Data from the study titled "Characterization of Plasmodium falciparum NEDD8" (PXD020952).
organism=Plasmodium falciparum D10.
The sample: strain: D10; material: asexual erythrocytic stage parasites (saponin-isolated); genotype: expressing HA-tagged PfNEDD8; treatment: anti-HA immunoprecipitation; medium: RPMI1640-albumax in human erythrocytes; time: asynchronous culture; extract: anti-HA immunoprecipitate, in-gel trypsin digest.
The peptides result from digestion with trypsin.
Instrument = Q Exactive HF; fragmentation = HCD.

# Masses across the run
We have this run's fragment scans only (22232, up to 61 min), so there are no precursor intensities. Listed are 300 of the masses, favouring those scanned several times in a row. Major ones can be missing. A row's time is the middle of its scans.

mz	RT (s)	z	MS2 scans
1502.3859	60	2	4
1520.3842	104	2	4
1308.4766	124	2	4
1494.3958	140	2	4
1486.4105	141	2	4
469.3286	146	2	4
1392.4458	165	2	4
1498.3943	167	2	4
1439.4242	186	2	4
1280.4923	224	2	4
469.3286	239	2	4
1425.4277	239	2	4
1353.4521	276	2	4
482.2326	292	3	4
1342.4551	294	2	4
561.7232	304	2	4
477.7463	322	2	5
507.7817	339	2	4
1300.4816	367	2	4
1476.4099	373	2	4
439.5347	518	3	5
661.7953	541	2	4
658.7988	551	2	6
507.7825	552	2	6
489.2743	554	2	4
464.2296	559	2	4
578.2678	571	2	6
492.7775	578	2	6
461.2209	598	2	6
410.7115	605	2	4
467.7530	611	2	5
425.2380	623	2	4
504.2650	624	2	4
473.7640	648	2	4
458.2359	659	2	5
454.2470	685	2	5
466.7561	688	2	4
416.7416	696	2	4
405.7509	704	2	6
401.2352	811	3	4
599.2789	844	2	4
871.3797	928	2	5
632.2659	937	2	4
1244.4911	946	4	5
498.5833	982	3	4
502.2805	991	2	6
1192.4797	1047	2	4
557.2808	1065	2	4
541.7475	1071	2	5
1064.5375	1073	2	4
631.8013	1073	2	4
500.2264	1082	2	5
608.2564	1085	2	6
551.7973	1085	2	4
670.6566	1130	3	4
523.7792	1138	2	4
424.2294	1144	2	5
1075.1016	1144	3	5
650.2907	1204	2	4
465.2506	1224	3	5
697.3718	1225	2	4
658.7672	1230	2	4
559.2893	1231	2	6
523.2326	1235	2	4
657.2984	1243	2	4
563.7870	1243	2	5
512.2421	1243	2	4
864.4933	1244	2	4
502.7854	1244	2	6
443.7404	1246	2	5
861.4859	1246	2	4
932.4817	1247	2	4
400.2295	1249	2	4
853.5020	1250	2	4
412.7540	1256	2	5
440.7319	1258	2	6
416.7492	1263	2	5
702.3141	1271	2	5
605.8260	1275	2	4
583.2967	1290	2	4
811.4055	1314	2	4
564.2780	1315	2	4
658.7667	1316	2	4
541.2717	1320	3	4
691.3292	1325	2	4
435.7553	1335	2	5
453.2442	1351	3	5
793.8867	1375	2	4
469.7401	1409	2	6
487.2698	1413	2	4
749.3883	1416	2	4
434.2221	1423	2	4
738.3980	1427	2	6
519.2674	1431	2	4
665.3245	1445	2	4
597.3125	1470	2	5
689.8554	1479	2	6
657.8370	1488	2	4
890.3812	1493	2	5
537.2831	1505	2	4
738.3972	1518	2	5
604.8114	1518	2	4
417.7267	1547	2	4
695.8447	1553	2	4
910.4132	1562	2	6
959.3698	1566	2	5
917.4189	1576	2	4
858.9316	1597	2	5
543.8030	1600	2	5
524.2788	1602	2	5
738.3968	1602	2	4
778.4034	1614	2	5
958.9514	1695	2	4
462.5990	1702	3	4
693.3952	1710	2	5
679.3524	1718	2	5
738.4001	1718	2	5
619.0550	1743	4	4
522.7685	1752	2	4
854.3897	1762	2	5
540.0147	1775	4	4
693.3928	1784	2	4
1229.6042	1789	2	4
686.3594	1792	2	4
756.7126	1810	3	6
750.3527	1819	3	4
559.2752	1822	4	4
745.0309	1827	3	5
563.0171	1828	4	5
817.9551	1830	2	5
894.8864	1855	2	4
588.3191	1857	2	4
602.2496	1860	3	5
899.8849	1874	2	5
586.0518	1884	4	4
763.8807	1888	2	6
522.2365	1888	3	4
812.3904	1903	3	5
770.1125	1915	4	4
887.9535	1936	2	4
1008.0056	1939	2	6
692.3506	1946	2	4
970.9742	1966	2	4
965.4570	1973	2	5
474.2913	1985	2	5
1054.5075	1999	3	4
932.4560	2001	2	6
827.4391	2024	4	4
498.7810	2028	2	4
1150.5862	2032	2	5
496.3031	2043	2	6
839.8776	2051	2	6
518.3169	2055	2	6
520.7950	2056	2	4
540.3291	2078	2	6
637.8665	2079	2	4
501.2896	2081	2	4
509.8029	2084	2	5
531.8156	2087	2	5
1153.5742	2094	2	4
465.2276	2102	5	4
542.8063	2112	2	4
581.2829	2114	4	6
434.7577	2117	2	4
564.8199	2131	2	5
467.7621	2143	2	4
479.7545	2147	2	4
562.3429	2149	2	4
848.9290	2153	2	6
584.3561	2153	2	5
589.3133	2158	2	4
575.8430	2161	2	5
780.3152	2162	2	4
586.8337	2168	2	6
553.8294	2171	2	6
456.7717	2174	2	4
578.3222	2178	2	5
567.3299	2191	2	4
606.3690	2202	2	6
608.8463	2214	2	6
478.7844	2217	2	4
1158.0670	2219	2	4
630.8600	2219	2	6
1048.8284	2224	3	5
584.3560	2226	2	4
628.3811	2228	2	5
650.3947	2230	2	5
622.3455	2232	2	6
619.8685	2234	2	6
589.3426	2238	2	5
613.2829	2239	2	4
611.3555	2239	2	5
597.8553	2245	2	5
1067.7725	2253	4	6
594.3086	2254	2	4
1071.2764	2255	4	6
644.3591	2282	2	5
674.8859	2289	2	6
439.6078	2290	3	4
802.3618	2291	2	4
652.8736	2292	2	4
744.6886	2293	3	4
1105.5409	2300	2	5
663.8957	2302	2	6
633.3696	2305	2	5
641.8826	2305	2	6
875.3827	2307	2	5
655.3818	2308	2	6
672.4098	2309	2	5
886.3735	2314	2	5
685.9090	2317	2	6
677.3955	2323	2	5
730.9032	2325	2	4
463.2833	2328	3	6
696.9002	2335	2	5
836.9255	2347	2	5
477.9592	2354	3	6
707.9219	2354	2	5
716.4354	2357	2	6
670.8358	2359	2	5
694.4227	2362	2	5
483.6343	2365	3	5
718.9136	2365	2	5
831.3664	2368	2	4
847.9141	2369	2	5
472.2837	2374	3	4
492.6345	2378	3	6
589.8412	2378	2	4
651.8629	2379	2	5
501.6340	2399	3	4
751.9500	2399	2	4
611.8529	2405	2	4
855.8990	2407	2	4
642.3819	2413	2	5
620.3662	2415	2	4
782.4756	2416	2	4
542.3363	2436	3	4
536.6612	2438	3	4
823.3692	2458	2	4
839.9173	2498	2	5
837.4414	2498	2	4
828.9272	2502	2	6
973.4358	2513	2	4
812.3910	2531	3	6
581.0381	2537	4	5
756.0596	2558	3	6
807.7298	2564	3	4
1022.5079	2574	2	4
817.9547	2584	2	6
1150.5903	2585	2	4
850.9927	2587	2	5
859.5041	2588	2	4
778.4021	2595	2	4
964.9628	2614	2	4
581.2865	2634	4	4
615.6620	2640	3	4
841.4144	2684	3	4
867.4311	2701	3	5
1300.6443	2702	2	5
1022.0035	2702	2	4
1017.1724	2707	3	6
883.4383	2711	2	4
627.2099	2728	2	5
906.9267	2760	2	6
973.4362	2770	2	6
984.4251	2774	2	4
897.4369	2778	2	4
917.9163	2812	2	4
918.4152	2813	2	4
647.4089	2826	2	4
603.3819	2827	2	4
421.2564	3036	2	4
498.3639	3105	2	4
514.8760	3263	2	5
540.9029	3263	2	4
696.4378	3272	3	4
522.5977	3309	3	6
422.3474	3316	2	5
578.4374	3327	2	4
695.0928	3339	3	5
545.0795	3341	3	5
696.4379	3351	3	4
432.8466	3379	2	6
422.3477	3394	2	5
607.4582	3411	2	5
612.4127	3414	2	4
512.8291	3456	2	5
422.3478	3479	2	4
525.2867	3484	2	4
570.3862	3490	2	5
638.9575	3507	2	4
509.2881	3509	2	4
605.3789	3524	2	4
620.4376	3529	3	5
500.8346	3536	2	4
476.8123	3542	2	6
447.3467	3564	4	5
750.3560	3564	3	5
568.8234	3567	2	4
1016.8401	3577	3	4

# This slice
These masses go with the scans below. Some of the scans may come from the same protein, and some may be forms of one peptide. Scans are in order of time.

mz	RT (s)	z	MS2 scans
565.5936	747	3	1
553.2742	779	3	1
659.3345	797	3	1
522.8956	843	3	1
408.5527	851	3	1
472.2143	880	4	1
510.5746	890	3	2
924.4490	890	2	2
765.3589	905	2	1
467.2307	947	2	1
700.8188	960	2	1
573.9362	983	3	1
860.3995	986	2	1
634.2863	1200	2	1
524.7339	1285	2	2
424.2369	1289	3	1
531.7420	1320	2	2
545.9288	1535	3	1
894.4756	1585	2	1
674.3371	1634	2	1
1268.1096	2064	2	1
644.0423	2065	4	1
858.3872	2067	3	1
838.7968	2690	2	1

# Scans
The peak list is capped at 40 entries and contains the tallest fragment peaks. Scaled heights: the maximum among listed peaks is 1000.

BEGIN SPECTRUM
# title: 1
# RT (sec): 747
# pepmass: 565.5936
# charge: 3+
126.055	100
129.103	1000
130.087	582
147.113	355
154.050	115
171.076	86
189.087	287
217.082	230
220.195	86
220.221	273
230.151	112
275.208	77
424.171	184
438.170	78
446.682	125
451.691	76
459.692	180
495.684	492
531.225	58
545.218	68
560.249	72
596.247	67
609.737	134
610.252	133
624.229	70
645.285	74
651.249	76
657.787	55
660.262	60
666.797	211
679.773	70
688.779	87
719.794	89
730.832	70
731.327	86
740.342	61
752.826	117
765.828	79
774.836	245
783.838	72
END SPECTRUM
Labelled peaks: 129.103: y1-H2O | 130.087: y1-NH3 | 147.113: y1 | 189.087: a2 | 217.082: b2 | 230.151: y4-H2O^2 | 275.208: y2 | 495.684: b8^2 | 545.218: b9^2 | 609.737: b10^2 | 660.262: b11^2 | 765.828: b13-H2O^2 | 774.836: b13^2
Best match: SELNQQHDVETTKK with a calcium ion in place of two protons (+37.947 Da) (unlocalised)
Est. probability: 90%
Close rivals: none close

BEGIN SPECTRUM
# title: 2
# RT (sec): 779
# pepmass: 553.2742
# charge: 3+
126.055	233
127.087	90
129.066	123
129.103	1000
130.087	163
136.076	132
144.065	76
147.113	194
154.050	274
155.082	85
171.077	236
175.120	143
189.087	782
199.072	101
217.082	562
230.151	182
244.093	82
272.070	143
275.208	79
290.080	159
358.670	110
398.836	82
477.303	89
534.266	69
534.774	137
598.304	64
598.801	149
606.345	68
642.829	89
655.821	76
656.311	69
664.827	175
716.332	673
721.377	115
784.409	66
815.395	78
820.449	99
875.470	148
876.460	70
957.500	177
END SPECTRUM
Compared with scan 1, the neutral mass is about 36.96 Da lighter. Shared peaks include that scan's b2, y1 and y2.
Labelled peaks: 129.103: y1-H2O | 130.087: y1-NH3 | 147.113: y1 | 189.087: a2 | 199.072: b2-H2O | 217.082: b2 | 230.151: y4-H2O^2 | 244.093: int. N[Deamidated]Q | 275.208: y2 | 477.303: y4 | 534.774: y9-NH3^2 | 598.304: y10-H2O^2 | 598.801: y10-NH3^2 | 606.345: y5 | 655.821: y11-H2O^2 | 656.311: y11-NH3^2 | 664.827: y11^2 | 820.449: y7 | 957.500: y8
Best match: SELN[Deamidated]QQHDVETTKK
Est. probability: 55%
Close rivals: SELNQ[Deamidated]QHDVETTKK 25%; SELNQQ[Deamidated]HDVETTKK 15%

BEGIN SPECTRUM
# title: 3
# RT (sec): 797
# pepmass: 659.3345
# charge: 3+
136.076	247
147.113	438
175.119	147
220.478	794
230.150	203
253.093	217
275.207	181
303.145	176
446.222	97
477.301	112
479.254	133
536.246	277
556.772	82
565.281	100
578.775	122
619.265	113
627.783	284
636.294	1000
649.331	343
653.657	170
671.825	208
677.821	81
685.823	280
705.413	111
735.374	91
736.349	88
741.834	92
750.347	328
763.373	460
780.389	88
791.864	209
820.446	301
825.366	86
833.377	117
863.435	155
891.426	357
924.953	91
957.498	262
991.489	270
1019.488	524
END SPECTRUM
Compared with scan 1, this peptide measures about 281.22 Da heavier. Recurring here: that scan's y1 and y2. Shifted by that mass, divided by the ion's charge: scan 1's b8^2 to 636.294 (b10^2 here), b9^2 to 685.823 (b11^2 here), b10^2 to 750.347 (b12^2 here).
Labelled peaks: 136.076: Imm-Y | 147.113: y1 | 230.150: y4-H2O^2 | 253.093: int. HD | 275.207: y2 | 303.145: b2-NH3 | 446.222: b7^2 | 477.301: y4 | 479.254: y8^2 | 536.246: b4 | 578.775: b9^2 | 627.783: b10-NH3^2 | 636.294: b10^2 | 649.331: b5 | 653.657: prec-NH3^3 | 685.823: b11^2 | 705.413: y6 | 735.374: a6 | 741.834: b12-NH3^2 | 750.347: b12^2 | 763.373: b6 | 791.864: b13-H2O^2 | 820.446: y7 | 863.435: a7 | 891.426: b7 | 957.498: y8 | 991.489: a8 | 1019.488: b8
Best match: YRSELNQQHDVETTKK
Est. probability: 99%
Close rivals: none close

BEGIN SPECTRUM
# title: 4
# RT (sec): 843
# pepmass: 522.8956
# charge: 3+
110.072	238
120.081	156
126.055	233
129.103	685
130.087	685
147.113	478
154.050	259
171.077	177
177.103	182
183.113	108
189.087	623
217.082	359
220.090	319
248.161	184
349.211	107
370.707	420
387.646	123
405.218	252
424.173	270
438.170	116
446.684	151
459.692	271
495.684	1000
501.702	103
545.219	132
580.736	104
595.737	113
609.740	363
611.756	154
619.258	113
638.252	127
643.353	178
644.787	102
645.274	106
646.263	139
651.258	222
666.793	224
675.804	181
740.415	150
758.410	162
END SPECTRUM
Labelled peaks: none made
Best match: no reliable match

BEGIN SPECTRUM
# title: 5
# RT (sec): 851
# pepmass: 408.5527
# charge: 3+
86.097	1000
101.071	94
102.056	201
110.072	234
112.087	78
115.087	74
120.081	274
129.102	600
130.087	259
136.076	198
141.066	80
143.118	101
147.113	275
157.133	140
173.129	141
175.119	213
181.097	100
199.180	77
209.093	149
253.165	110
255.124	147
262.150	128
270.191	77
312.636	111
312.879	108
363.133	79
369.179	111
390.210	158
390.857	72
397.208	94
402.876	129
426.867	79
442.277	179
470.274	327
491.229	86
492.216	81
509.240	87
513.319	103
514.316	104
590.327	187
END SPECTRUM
Labelled peaks: 86.097: Imm-L/I | 102.056: Imm-E | 112.087: Imm-R-NH3 | 129.102: y1-H2O | 130.087: y1-NH3 | 147.113: y1 | 253.165: b2-NH3 | 270.191: b2 | 312.636: y5-NH3^2 | 369.179: y6-NH3^2 | 402.876: prec-NH3^3 | 442.277: a4 | 470.274: b4
Best match: LRAEIDNVKK with a potassium ion in place of a proton (+37.956 Da); the site is not settled
Est. probability: 40%
Close rivals: none close

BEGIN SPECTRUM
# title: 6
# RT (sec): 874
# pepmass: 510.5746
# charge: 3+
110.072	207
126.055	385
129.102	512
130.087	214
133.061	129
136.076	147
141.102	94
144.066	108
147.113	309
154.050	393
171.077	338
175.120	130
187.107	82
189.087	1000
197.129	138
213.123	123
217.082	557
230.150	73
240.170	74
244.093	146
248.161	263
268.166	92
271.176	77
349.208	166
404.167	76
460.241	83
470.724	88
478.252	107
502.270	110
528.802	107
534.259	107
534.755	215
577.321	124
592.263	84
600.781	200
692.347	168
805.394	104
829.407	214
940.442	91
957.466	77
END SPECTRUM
Labelled peaks: 110.072: Imm-H | 129.102: y1-H2O | 130.087: y1-NH3 | 147.113: y1 | 189.087: a2 | 217.082: b2 | 230.150: y2-H2O | 244.093: int. N[Deamidated]Q | 248.161: y2 | 349.208: y3 | 460.241: y4-H2O | 470.724: y8-NH3^2 | 478.252: y4 | 534.259: y9-H2O^2 | 534.755: y9-NH3^2 | 577.321: y5 | 592.263: y10-NH3^2 | 600.781: y10^2 | 692.347: y6 | 829.407: y7 | 940.442: y8-NH3 | 957.466: y8
Best match: SELN[Deamidated]QQHDVETTK
Est. probability: 70%
Close rivals: SELNQ[Deamidated]QHDVETTK 25%

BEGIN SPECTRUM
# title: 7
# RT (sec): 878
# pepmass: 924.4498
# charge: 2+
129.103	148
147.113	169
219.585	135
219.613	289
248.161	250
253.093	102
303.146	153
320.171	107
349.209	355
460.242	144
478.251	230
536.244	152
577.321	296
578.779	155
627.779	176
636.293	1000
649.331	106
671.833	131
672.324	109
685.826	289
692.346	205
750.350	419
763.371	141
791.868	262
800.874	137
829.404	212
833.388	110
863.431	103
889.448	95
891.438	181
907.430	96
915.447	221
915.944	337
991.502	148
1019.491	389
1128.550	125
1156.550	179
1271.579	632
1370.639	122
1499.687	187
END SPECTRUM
Relative to scan 3, this peptide measures about 128.10 Da lighter. Shared peaks include that scan's b6, b7, b8, b9^2, b10^2, b11^2, b12^2 and y1. Moved by the same mass: scan 3's y4 to 349.209 (y3 here), y6 to 577.321 (y5 here), y7 to 692.346 (y6 here), y8 to 829.404 (y7 here).
Labelled peaks: 129.103: y1-H2O | 147.113: y1 | 248.161: y2 | 253.093: int. HD | 303.146: b2-NH3 | 320.171: b2 | 349.209: y3 | 460.242: y4-H2O | 478.251: y4 | 536.244: b4 | 577.321: y5 | 578.779: b9^2 | 627.779: b10-NH3^2 | 636.293: b10^2 | 649.331: b5 | 685.826: b11^2 | 692.346: y6 | 750.350: b12^2 | 763.371: b6 | 791.868: b13-H2O^2 | 800.874: b13^2 | 829.404: y7 | 891.438: b7 | 915.447: prec-H2O^2 | 915.944: prec-NH3^2 | 991.502: a8 | 1019.491: b8 | 1128.550: a9 | 1156.550: b9 | 1271.579: b10 | 1370.639: b11 | 1499.687: b12
Best match: YRSELNQQHDVETTK
Est. probability: 99%
Close rivals: none close

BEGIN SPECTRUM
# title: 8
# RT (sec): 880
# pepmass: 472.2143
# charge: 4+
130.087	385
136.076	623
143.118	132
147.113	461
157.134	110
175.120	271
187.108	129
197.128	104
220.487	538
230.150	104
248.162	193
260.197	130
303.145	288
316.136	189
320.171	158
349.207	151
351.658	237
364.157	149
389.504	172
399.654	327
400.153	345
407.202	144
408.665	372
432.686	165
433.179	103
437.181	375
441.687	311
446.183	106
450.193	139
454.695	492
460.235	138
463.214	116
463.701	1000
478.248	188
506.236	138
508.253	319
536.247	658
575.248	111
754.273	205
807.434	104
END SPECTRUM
Against scan 7, the neutral mass is about 37.94 Da heavier. Recurring here: that scan's b2, b4, y1, y2, y3 and y4.
Labelled peaks: 130.087: y1-NH3 | 136.076: Imm-Y | 147.113: y1 | 230.150: y2-H2O | 248.162: y2 | 303.145: b2-NH3 | 320.171: b2 | 349.207: y3 | 407.202: b3 | 437.181: b10^3 | 460.235: y4-H2O | 478.248: y4 | 508.253: a4 | 536.247: b4
Best match: YRSELNQQHDVETTK with a calcium ion in place of two protons (+37.947 Da); the site is not settled
Est. probability: 90%
Close rivals: none close

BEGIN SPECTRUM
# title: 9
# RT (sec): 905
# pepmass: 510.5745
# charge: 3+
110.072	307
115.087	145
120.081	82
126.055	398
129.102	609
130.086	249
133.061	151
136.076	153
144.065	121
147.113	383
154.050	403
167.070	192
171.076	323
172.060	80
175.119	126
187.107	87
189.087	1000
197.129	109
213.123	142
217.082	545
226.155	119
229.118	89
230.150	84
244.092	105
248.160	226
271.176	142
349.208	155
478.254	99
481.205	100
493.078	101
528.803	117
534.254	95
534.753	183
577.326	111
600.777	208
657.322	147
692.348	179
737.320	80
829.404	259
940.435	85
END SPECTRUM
Compared with scan 7, this peptide measures about 318.18 Da lighter. The peaks in common include that scan's y1, y2, y3, y4, y6 and y7.
Labelled peaks: 110.072: Imm-H | 129.102: y1-H2O | 130.086: y1-NH3 | 147.113: y1 | 189.087: a2 | 217.082: b2 | 229.118: int. LN[Deamidated] | 230.150: y2-H2O | 244.092: int. N[Deamidated]Q | 248.160: y2 | 349.208: y3 | 478.254: y4 | 481.205: int. HDVE | 534.254: y9-H2O^2 | 534.753: y9-NH3^2 | 600.777: y10^2 | 657.322: y11^2 | 692.348: y6 | 829.404: y7 | 940.435: y8-NH3
Best match: SELN[Deamidated]QQHDVETTK
Est. probability: 60%
Close rivals: SELNQ[Deamidated]QHDVETTK 20%; SELNQQ[Deamidated]HDVETTK 15%

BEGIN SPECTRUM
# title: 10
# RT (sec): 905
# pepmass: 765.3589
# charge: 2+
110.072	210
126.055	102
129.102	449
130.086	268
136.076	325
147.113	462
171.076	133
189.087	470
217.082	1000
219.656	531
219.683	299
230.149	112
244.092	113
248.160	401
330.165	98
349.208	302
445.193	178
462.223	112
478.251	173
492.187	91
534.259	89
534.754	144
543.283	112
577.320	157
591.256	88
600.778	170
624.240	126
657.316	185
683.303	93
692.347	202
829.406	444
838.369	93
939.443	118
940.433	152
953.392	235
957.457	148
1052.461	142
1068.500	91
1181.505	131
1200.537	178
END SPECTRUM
Relative to scan 7, this peptide measures about 318.18 Da lighter. Recurring here: scan 7's y1, y2, y3, y4, y5, y6 and y7. Moved by the same mass: that scan's b6 to 445.193 (b4 here), b9 to 838.369 (b7 here), b10 to 953.392 (b8 here), b11 to 1052.461 (b9 here), b12 to 1181.505 (b10 here).
Labelled peaks: 110.072: Imm-H | 129.102: y1-H2O | 130.086: y1-NH3 | 147.113: y1 | 189.087: a2 | 217.082: b2 | 230.149: y2-H2O | 244.092: int. N[Deamidated]Q | 248.160: y2 | 330.165: b3 | 349.208: y3 | 445.193: b4 | 478.251: y4 | 534.259: y9-H2O^2 | 534.754: y9-NH3^2 | 577.320: y5 | 591.256: b10^2 | 600.778: y10^2 | 657.316: y11^2 | 683.303: b6-H2O | 692.347: y6 | 829.406: y7 | 838.369: b7 | 939.443: y8-H2O | 940.433: y8-NH3 | 953.392: b8 | 957.457: y8 | 1052.461: b9 | 1068.500: y9-NH3 | 1181.505: b10 | 1200.537: y10
Best match: SELN[Deamidated]QQHDVETTK
Est. probability: 98%
Close rivals: none close

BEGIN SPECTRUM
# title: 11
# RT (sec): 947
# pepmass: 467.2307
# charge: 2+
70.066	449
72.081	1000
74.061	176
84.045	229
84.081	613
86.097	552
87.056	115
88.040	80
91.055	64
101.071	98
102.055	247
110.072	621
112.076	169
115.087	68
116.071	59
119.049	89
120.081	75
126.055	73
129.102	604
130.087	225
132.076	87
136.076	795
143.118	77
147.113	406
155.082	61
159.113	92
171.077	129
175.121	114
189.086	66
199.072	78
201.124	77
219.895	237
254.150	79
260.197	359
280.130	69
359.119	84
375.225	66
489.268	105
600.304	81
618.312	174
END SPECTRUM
Labelled peaks: 72.081: Imm-V | 84.045: Imm-E-H2O | 84.081: Imm-K-NH3 | 86.097: Imm-L/I | 87.056: Imm-N | 88.040: Imm-D | 102.055: a1 | 129.102: y1-H2O | 130.087: y1-NH3 | 147.113: y1 | 189.086: a2 | 199.072: b2-H2O | 260.197: y2 | 359.119: int. END | 375.225: y3 | 489.268: y4 | 600.304: y5-H2O | 618.312: y5
Best match: ESVENDIK
Est. probability: 99%
Close rivals: none close

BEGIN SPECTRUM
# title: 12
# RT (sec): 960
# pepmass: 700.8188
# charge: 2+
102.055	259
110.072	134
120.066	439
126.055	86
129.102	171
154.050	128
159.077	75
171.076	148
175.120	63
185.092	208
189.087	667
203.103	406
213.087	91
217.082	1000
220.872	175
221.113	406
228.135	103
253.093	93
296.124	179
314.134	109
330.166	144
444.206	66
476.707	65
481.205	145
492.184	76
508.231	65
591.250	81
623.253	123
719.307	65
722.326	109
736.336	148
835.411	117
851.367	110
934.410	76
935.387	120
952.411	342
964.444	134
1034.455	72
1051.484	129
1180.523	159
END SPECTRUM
Labelled peaks: 102.055: y1-H2O | 110.072: Imm-H | 120.066: y1 | 189.087: a2 | 203.103: y2-H2O | 217.082: b2 | 221.113: y2 | 228.135: int. LN | 253.093: int. HD | 330.166: b3 | 444.206: b4 | 476.707: b8^2 | 481.205: int. HDVE | 935.387: b8-NH3 | 952.411: b8 | 1034.455: b9-NH3 | 1051.484: b9 | 1180.523: b10
Best match: SELNQQHDVETT
Est. probability: 99%
Close rivals: none close

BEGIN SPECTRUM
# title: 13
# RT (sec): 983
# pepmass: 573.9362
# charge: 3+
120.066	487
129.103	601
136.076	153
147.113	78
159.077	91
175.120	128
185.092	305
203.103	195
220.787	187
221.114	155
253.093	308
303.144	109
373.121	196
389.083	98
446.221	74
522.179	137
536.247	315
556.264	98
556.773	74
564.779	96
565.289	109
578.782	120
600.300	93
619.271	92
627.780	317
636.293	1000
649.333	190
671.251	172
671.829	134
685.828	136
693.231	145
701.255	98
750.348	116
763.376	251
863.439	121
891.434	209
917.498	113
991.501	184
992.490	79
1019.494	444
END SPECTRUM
Relative to scan 7, the neutral mass is about 128.10 Da lighter. Recurring here: that scan's b5, b6, b7, b8, b9^2, b10^2, b11^2 and b12^2. Shifted by that mass: that scan's y2 to 120.066 (y1 here), y3 to 221.114 (y2 here).
Labelled peaks: 120.066: y1 | 136.076: Imm-Y | 203.103: y2-H2O | 221.114: y2 | 253.093: int. HD | 303.144: b2-NH3 | 446.221: b7^2 | 536.247: b4 | 578.782: b9^2 | 627.780: b10-NH3^2 | 636.293: b10^2 | 649.333: b5 | 685.828: b11^2 | 750.348: b12^2 | 763.376: b6 | 863.439: a7 | 891.434: b7 | 991.501: a8 | 1019.494: b8
Best match: YRSELNQQHDVETT
Est. probability: 99%
Close rivals: none close

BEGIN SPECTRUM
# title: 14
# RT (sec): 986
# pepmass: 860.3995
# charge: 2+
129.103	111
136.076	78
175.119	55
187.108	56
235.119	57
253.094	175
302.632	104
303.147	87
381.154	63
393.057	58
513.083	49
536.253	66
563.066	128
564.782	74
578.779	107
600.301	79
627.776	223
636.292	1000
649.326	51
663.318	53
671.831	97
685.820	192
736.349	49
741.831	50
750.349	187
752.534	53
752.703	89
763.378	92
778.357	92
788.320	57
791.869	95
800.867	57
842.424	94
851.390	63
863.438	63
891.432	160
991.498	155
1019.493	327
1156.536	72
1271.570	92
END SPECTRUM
Same neutral mass as scan 13, in a different charge state and at about the same time. Shared peaks include that scan's b5, b6, b7, b8, b9^2, b10^2, b11^2 and b12^2.
Labelled peaks: 136.076: Imm-Y | 253.094: int. HD | 303.147: b2-NH3 | 381.154: int. QHD | 536.253: b4 | 578.779: b9^2 | 627.776: b10-NH3^2 | 636.292: b10^2 | 649.326: b5 | 685.820: b11^2 | 741.831: b12-NH3^2 | 750.349: b12^2 | 763.378: b6 | 791.869: b13-H2O^2 | 800.867: b13^2 | 851.390: prec-H2O^2 | 863.438: a7 | 891.432: b7 | 991.498: a8 | 1019.493: b8 | 1156.536: b9 | 1271.570: b10
Best match: YRSELNQQHDVETT
Est. probability: 99%
Close rivals: none close

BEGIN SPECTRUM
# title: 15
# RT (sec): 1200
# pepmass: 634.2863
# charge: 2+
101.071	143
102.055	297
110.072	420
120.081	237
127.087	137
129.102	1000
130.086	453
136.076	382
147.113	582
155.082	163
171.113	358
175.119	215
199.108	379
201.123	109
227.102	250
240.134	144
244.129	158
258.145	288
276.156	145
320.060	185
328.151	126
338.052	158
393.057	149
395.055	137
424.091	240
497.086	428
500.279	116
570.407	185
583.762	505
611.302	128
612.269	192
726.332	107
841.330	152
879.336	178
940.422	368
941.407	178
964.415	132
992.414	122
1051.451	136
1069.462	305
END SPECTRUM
Labelled peaks: 102.055: Imm-E | 129.102: y1-H2O | 130.086: y1-NH3 | 147.113: y1 | 171.113: a2 | 199.108: b2 | 227.102: int. PE | 258.145: y2-H2O | 276.156: y2 | 328.151: b3 | 583.762: y10^2 | 611.302: y5 | 726.332: y6 | 879.336: b8 | 940.422: y8 | 992.414: b9 | 1051.451: y9-H2O | 1069.462: y9
Best match: TPEVDDEALEK + a sodium ion in place of a proton (+21.982 Da) (site open)
Est. probability: 90%
Close rivals: none close

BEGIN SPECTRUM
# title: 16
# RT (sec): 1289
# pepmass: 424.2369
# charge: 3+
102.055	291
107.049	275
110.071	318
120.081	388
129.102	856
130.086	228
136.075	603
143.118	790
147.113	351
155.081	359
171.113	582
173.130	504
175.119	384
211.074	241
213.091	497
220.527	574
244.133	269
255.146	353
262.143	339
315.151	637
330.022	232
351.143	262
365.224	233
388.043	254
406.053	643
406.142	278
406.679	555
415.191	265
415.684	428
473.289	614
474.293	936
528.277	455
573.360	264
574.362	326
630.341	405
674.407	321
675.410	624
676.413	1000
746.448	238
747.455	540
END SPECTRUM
Labelled peaks: 102.055: Imm-E | 129.102: y1-H2O | 130.086: y1-NH3 | 147.113: y1 | 244.133: y2-H2O | 262.143: y2 | 528.277: b5 | 630.341: y6
Best match: KGVNEIPGLTDK
Est. probability: 90%
Close rivals: none close

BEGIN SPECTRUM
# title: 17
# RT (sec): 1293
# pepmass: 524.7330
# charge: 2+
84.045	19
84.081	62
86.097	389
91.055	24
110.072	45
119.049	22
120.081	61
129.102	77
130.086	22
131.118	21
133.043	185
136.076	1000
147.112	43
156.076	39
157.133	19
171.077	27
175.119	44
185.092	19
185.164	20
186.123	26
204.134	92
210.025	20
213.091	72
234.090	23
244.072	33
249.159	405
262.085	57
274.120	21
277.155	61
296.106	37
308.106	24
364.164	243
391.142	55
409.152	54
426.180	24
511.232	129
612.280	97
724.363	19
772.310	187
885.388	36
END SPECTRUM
Labelled peaks: 84.081: Imm-K-NH3 | 86.097: Imm-L/I | 120.081: Imm-F | 129.102: y1-H2O | 130.086: y1-NH3 | 133.043: Imm-C(cam) | 136.076: Imm-Y | 147.112: y1 | 186.123: y2-H2O | 204.134: y2 | 234.090: int. C[Carbamidomethyl]T-CO | 249.159: a2 | 262.085: int. C[Carbamidomethyl]T | 274.120: int. LC[Carbamidomethyl] | 277.155: b2 | 308.106: int. FC[Carbamidomethyl] | 364.164: y3 | 391.142: int. C[Carbamidomethyl]TF-H2O | 409.152: int. C[Carbamidomethyl]TF | 511.232: y4 | 612.280: y5 | 772.310: y6 | 885.388: y7
Best match: YLC[Carbamidomethyl]TFC[Carbamidomethyl]GK
Est. probability: 99%
Close rivals: none close

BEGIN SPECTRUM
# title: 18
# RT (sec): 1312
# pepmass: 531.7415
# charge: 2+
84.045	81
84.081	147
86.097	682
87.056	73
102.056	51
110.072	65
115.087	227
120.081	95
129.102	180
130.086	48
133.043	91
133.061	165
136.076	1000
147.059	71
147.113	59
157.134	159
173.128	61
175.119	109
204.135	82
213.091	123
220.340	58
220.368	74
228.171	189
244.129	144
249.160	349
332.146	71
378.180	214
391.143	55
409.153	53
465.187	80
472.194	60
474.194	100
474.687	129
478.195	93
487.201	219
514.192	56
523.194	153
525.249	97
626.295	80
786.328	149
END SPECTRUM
Relative to scan 17, this peptide measures about 14.02 Da heavier. The peaks in common include scan 17's y1 and y2. Shifted by that mass: that scan's y3 to 378.180, y4 to 525.249, y5 to 626.295, y6 to 786.328.
Labelled peaks: 84.081: Imm-K-NH3 | 86.097: Imm-L/I | 120.081: Imm-F | 129.102: y1-H2O | 130.086: y1-NH3 | 133.043: Imm-C(cam) | 136.076: Imm-Y | 147.113: y1 | 204.135: y2 | 249.160: a2 | 378.180: y3 | 391.143: int. C[Carbamidomethyl]TF-H2O | 409.153: int. C[Carbamidomethyl]TF | 525.249: y4 | 626.295: y5 | 786.328: y6
Best match: YLC[Carbamidomethyl]TFC[Propionamide]GK
Est. probability: 90%
Close rivals: none close

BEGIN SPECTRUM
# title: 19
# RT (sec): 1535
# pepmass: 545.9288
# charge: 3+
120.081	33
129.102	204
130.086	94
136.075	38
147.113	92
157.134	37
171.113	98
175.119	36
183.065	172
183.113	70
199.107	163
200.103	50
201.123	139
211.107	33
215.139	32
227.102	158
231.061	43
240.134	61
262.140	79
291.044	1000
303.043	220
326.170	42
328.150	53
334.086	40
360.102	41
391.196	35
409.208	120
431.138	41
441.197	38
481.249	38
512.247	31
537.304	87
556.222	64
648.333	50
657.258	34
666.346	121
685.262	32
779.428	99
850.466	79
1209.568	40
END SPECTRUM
Relative to scan 15, this peptide measures about 368.21 Da heavier. The peaks in common include that scan's b2, b3 and y1.
Labelled peaks: 120.081: Imm-F | 129.102: y1-H2O | 130.086: y1-NH3 | 147.113: y1 | 171.113: a2 | 199.107: b2 | 262.140: y2 | 326.170: int. PEV | 328.150: b3 | 360.102: int. DDE | 391.196: y3-H2O | 409.208: y3 | 431.138: int. DDEA | 441.197: int. PEVD | 481.249: y8-H2O^2 | 512.247: y13^3 | 537.304: y4 | 556.222: int. PEVDD | 648.333: y5-H2O | 666.346: y5 | 685.262: int. PEVDDE | 779.428: y6 | 850.466: y7 | 1209.568: y10
Best match: TPEVDDEALEKFDK
Est. probability: 99%
Close rivals: none close

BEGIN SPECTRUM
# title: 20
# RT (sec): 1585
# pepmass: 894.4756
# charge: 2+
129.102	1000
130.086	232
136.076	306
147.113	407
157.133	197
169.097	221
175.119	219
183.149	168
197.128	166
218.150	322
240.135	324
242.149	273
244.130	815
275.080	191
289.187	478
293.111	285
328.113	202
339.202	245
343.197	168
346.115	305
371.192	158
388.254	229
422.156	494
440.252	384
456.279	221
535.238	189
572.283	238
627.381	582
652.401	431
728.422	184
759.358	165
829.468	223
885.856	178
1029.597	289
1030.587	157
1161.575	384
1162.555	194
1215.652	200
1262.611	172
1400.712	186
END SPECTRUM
Labelled peaks: 129.102: y1-H2O | 130.086: y1-NH3 | 147.113: y1 | 218.150: y2 | 240.135: int. PAA | 242.149: int. AAV | 275.080: int. C[Carbamidomethyl]GG | 289.187: y3 | 339.202: int. PAAV | 346.115: int. C[Carbamidomethyl]GGA | 371.192: int. TTPA | 388.254: y4 | 572.283: b11-H2O^2 | 627.381: y7 | 728.422: y8 | 759.358: b7 | 829.468: y9 | 1029.597: y11 | 1161.575: b11 | 1215.652: y12 | 1400.712: b14
Best match: KVC[Carbamidomethyl]GGAWSLTTPAAVAAK
Est. probability: 99%
Close rivals: none close

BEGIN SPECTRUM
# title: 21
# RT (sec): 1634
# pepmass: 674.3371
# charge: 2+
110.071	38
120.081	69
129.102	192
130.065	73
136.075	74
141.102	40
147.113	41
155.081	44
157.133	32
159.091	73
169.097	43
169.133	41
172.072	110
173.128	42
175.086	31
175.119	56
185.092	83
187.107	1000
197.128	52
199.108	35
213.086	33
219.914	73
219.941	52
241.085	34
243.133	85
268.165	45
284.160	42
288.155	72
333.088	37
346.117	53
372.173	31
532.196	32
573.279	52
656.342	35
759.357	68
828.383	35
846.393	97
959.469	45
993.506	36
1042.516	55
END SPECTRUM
Labelled peaks: 159.091: Imm-W | 169.097: y2-H2O | 187.107: y2 | 199.108: int. TP | 288.155: y3 | 346.117: int. C[Carbamidomethyl]GGA | 573.279: b6 | 759.357: b7 | 828.383: b8-H2O | 846.393: b8 | 959.469: b9 | 1042.516: b10-H2O
Best match: KVC[Carbamidomethyl]GGAWSLTTPA
Est. probability: 99%
Close rivals: none close

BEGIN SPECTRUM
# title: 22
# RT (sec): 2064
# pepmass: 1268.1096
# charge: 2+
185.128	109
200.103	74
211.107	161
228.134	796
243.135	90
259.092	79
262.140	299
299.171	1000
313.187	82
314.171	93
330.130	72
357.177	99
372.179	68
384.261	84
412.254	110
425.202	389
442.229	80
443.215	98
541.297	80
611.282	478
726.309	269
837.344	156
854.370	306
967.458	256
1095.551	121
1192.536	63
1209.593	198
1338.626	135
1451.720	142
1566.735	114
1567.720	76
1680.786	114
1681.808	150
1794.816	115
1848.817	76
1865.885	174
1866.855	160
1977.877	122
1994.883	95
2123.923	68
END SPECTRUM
Labelled peaks: 185.128: int. AL | 200.103: int. QA | 211.107: b2-NH3 | 228.134: b2 | 243.135: int. LE | 259.092: int. EE | 262.140: y2 | 299.171: b3 | 313.187: int. QAL | 314.171: int. ALE | 330.130: int. EEA | 357.177: int. LEN | 372.179: int. LEE | 384.261: a4 | 412.254: b4 | 425.202: y3 | 442.229: int. QALE | 443.215: int. ALEE | 541.297: b5 | 611.282: y4 | 726.309: y5 | 837.344: y6-NH3 | 854.370: y6 | 967.458: y7 | 1095.551: y8 | 1209.593: y9 | 1338.626: y10 | 1451.720: y11 | 1566.735: y12 | 1680.786: y13 | 1681.808: b15 | 1794.816: y14 | 1848.817: y15-NH3 | 1865.885: y15 | 1977.877: y16-NH3 | 1994.883: y16 | 2123.923: y17
Best match: VQALEEANNDLENKIQDWYDK
Est. probability: 99%
Close rivals: none close

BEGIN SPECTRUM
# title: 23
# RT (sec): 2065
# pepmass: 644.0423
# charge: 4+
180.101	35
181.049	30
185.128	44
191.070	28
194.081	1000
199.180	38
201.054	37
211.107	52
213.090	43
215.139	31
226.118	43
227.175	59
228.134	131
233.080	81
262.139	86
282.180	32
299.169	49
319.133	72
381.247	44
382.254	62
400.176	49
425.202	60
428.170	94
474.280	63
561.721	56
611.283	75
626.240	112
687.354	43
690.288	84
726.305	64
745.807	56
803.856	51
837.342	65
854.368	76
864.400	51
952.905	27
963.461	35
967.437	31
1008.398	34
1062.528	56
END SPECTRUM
Labelled peaks: 211.107: b2-NH3 | 228.134: b2 | 262.139: y2 | 299.169: b3 | 425.202: y3 | 611.283: y4 | 726.305: y5 | 803.856: b14^2 | 837.342: y6-NH3 | 854.368: y6 | 967.437: y7
Best match: VQALEEANNDLENKIQDWYDK plus a calcium ion in place of two protons (+37.947 Da), site not determined
Est. probability: 40%
Close rivals: none close

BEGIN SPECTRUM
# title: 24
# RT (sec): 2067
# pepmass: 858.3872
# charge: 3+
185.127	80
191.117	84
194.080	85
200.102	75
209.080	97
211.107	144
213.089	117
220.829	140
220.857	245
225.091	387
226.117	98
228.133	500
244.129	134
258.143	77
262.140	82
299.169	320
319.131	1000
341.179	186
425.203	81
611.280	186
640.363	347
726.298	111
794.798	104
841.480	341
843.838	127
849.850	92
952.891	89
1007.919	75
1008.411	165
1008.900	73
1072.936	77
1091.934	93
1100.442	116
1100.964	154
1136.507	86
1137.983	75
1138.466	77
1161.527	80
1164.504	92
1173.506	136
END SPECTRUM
Labelled peaks: 211.107: b2-NH3 | 228.133: b2 | 244.129: y2-H2O | 262.140: y2 | 299.169: b3 | 425.203: y3 | 611.280: y4 | 726.298: y5 | 1007.919: y16-H2O^2 | 1008.411: y16-NH3^2 | 1072.936: y17-NH3^2 | 1137.983: y18^2 | 1164.504: y19-H2O^2 | 1173.506: y19^2
Best match: VQALEEANNDLENKIQDWYDK with a calcium ion in place of two protons (+37.947 Da) (unlocalised)
Est. probability: 40%
Close rivals: none close

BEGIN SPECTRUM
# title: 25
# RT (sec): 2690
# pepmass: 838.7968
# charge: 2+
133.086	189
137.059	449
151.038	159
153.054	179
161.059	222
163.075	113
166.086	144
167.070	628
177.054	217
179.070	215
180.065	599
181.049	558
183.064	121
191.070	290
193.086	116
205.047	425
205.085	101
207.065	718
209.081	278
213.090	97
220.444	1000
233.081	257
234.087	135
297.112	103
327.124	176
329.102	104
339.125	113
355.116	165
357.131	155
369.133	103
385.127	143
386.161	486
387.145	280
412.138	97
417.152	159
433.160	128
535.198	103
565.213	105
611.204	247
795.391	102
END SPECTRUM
Labelled peaks: none made
Best match: no reliable match

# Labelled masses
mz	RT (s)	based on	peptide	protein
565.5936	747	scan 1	SELNQQHDVETTKK with a calcium ion in place of two protons (+37.947 Da); the site is not settled	40S ribosomal protein S6 (Q8IDR9)
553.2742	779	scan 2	SELN[Deamidated]QQHDVETTKK (site uncertain)	40S ribosomal protein S6 (Q8IDR9)
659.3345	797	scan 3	YRSELNQQHDVETTKK	40S ribosomal protein S6 (Q8IDR9)
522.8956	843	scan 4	no label	-
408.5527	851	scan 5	LRAEIDNVKK + a potassium ion in place of a proton (+37.956 Da) (site open) (only a guess)	-
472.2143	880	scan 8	YRSELNQQHDVETTK with a calcium ion in place of two protons (+37.947 Da) (unlocalised)	40S ribosomal protein S6 (Q8IDR9)
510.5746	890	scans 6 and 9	SELN[Deamidated]QQHDVETTK (site uncertain)	40S ribosomal protein S6 (Q8IDR9)
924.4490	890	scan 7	YRSELNQQHDVETTK	40S ribosomal protein S6 (Q8IDR9)
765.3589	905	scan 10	SELN[Deamidated]QQHDVETTK	40S ribosomal protein S6 (Q8IDR9)
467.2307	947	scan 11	ESVENDIK	MSP1
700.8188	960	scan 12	SELNQQHDVETT	40S ribosomal protein S6 (Q8IDR9)
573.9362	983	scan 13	YRSELNQQHDVETT	40S ribosomal protein S6 (Q8IDR9)
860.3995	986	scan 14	YRSELNQQHDVETT	40S ribosomal protein S6 (Q8IDR9)
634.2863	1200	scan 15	TPEVDDEALEK and a sodium ion in place of a proton (+21.982 Da), position not fixed by the fragments	LGB of Bos taurus, a contaminant
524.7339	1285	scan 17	YLC[Carbamidomethyl]TFC[Carbamidomethyl]GK	RPL37A
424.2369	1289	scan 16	KGVNEIPGLTDK	40S ribosomal protein S6 (Q8IDR9)
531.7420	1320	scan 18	YLC[Carbamidomethyl]TFC[Propionamide]GK	RPL37A
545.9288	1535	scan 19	TPEVDDEALEKFDK	LGB of Bos taurus, a contaminant
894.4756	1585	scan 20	KVC[Carbamidomethyl]GGAWSLTTPAAVAAK	RPL37A
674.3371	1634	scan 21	KVC[Carbamidomethyl]GGAWSLTTPA	RPL37A
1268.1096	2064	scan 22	VQALEEANNDLENKIQDWYDK	-
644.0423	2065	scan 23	VQALEEANNDLENKIQDWYDK and a calcium ion in place of two protons (+37.947 Da), position not fixed by the fragments (only a guess)	-
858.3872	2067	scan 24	VQALEEANNDLENKIQDWYDK, carrying a calcium ion in place of two protons (+37.947 Da) at an undetermined site (only a guess)	-
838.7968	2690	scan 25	no label	-

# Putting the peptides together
- Scans 1, 2, 3, 6, 7, 8, 9, 10, 12, 13, 14 and 16: 7 peptides of 40S ribosomal protein S6 (PF3D7_1342000, Q8IDR9). These scans cover residues 116-127 and 215-230 of its 306 residues.
- Scans 15 and 19: 2 peptides of Beta-lactoglobulin (LGB, P02754, Bos taurus), a common contaminant. These scans cover residues 141-154 of its 178 residues.
- Scans 17, 18, 20 and 21: 3 peptides of Large ribosomal subunit protein eL43 (RPL37A, O96184). These scans cover residues 37-44 and 63-80 of its 96 residues.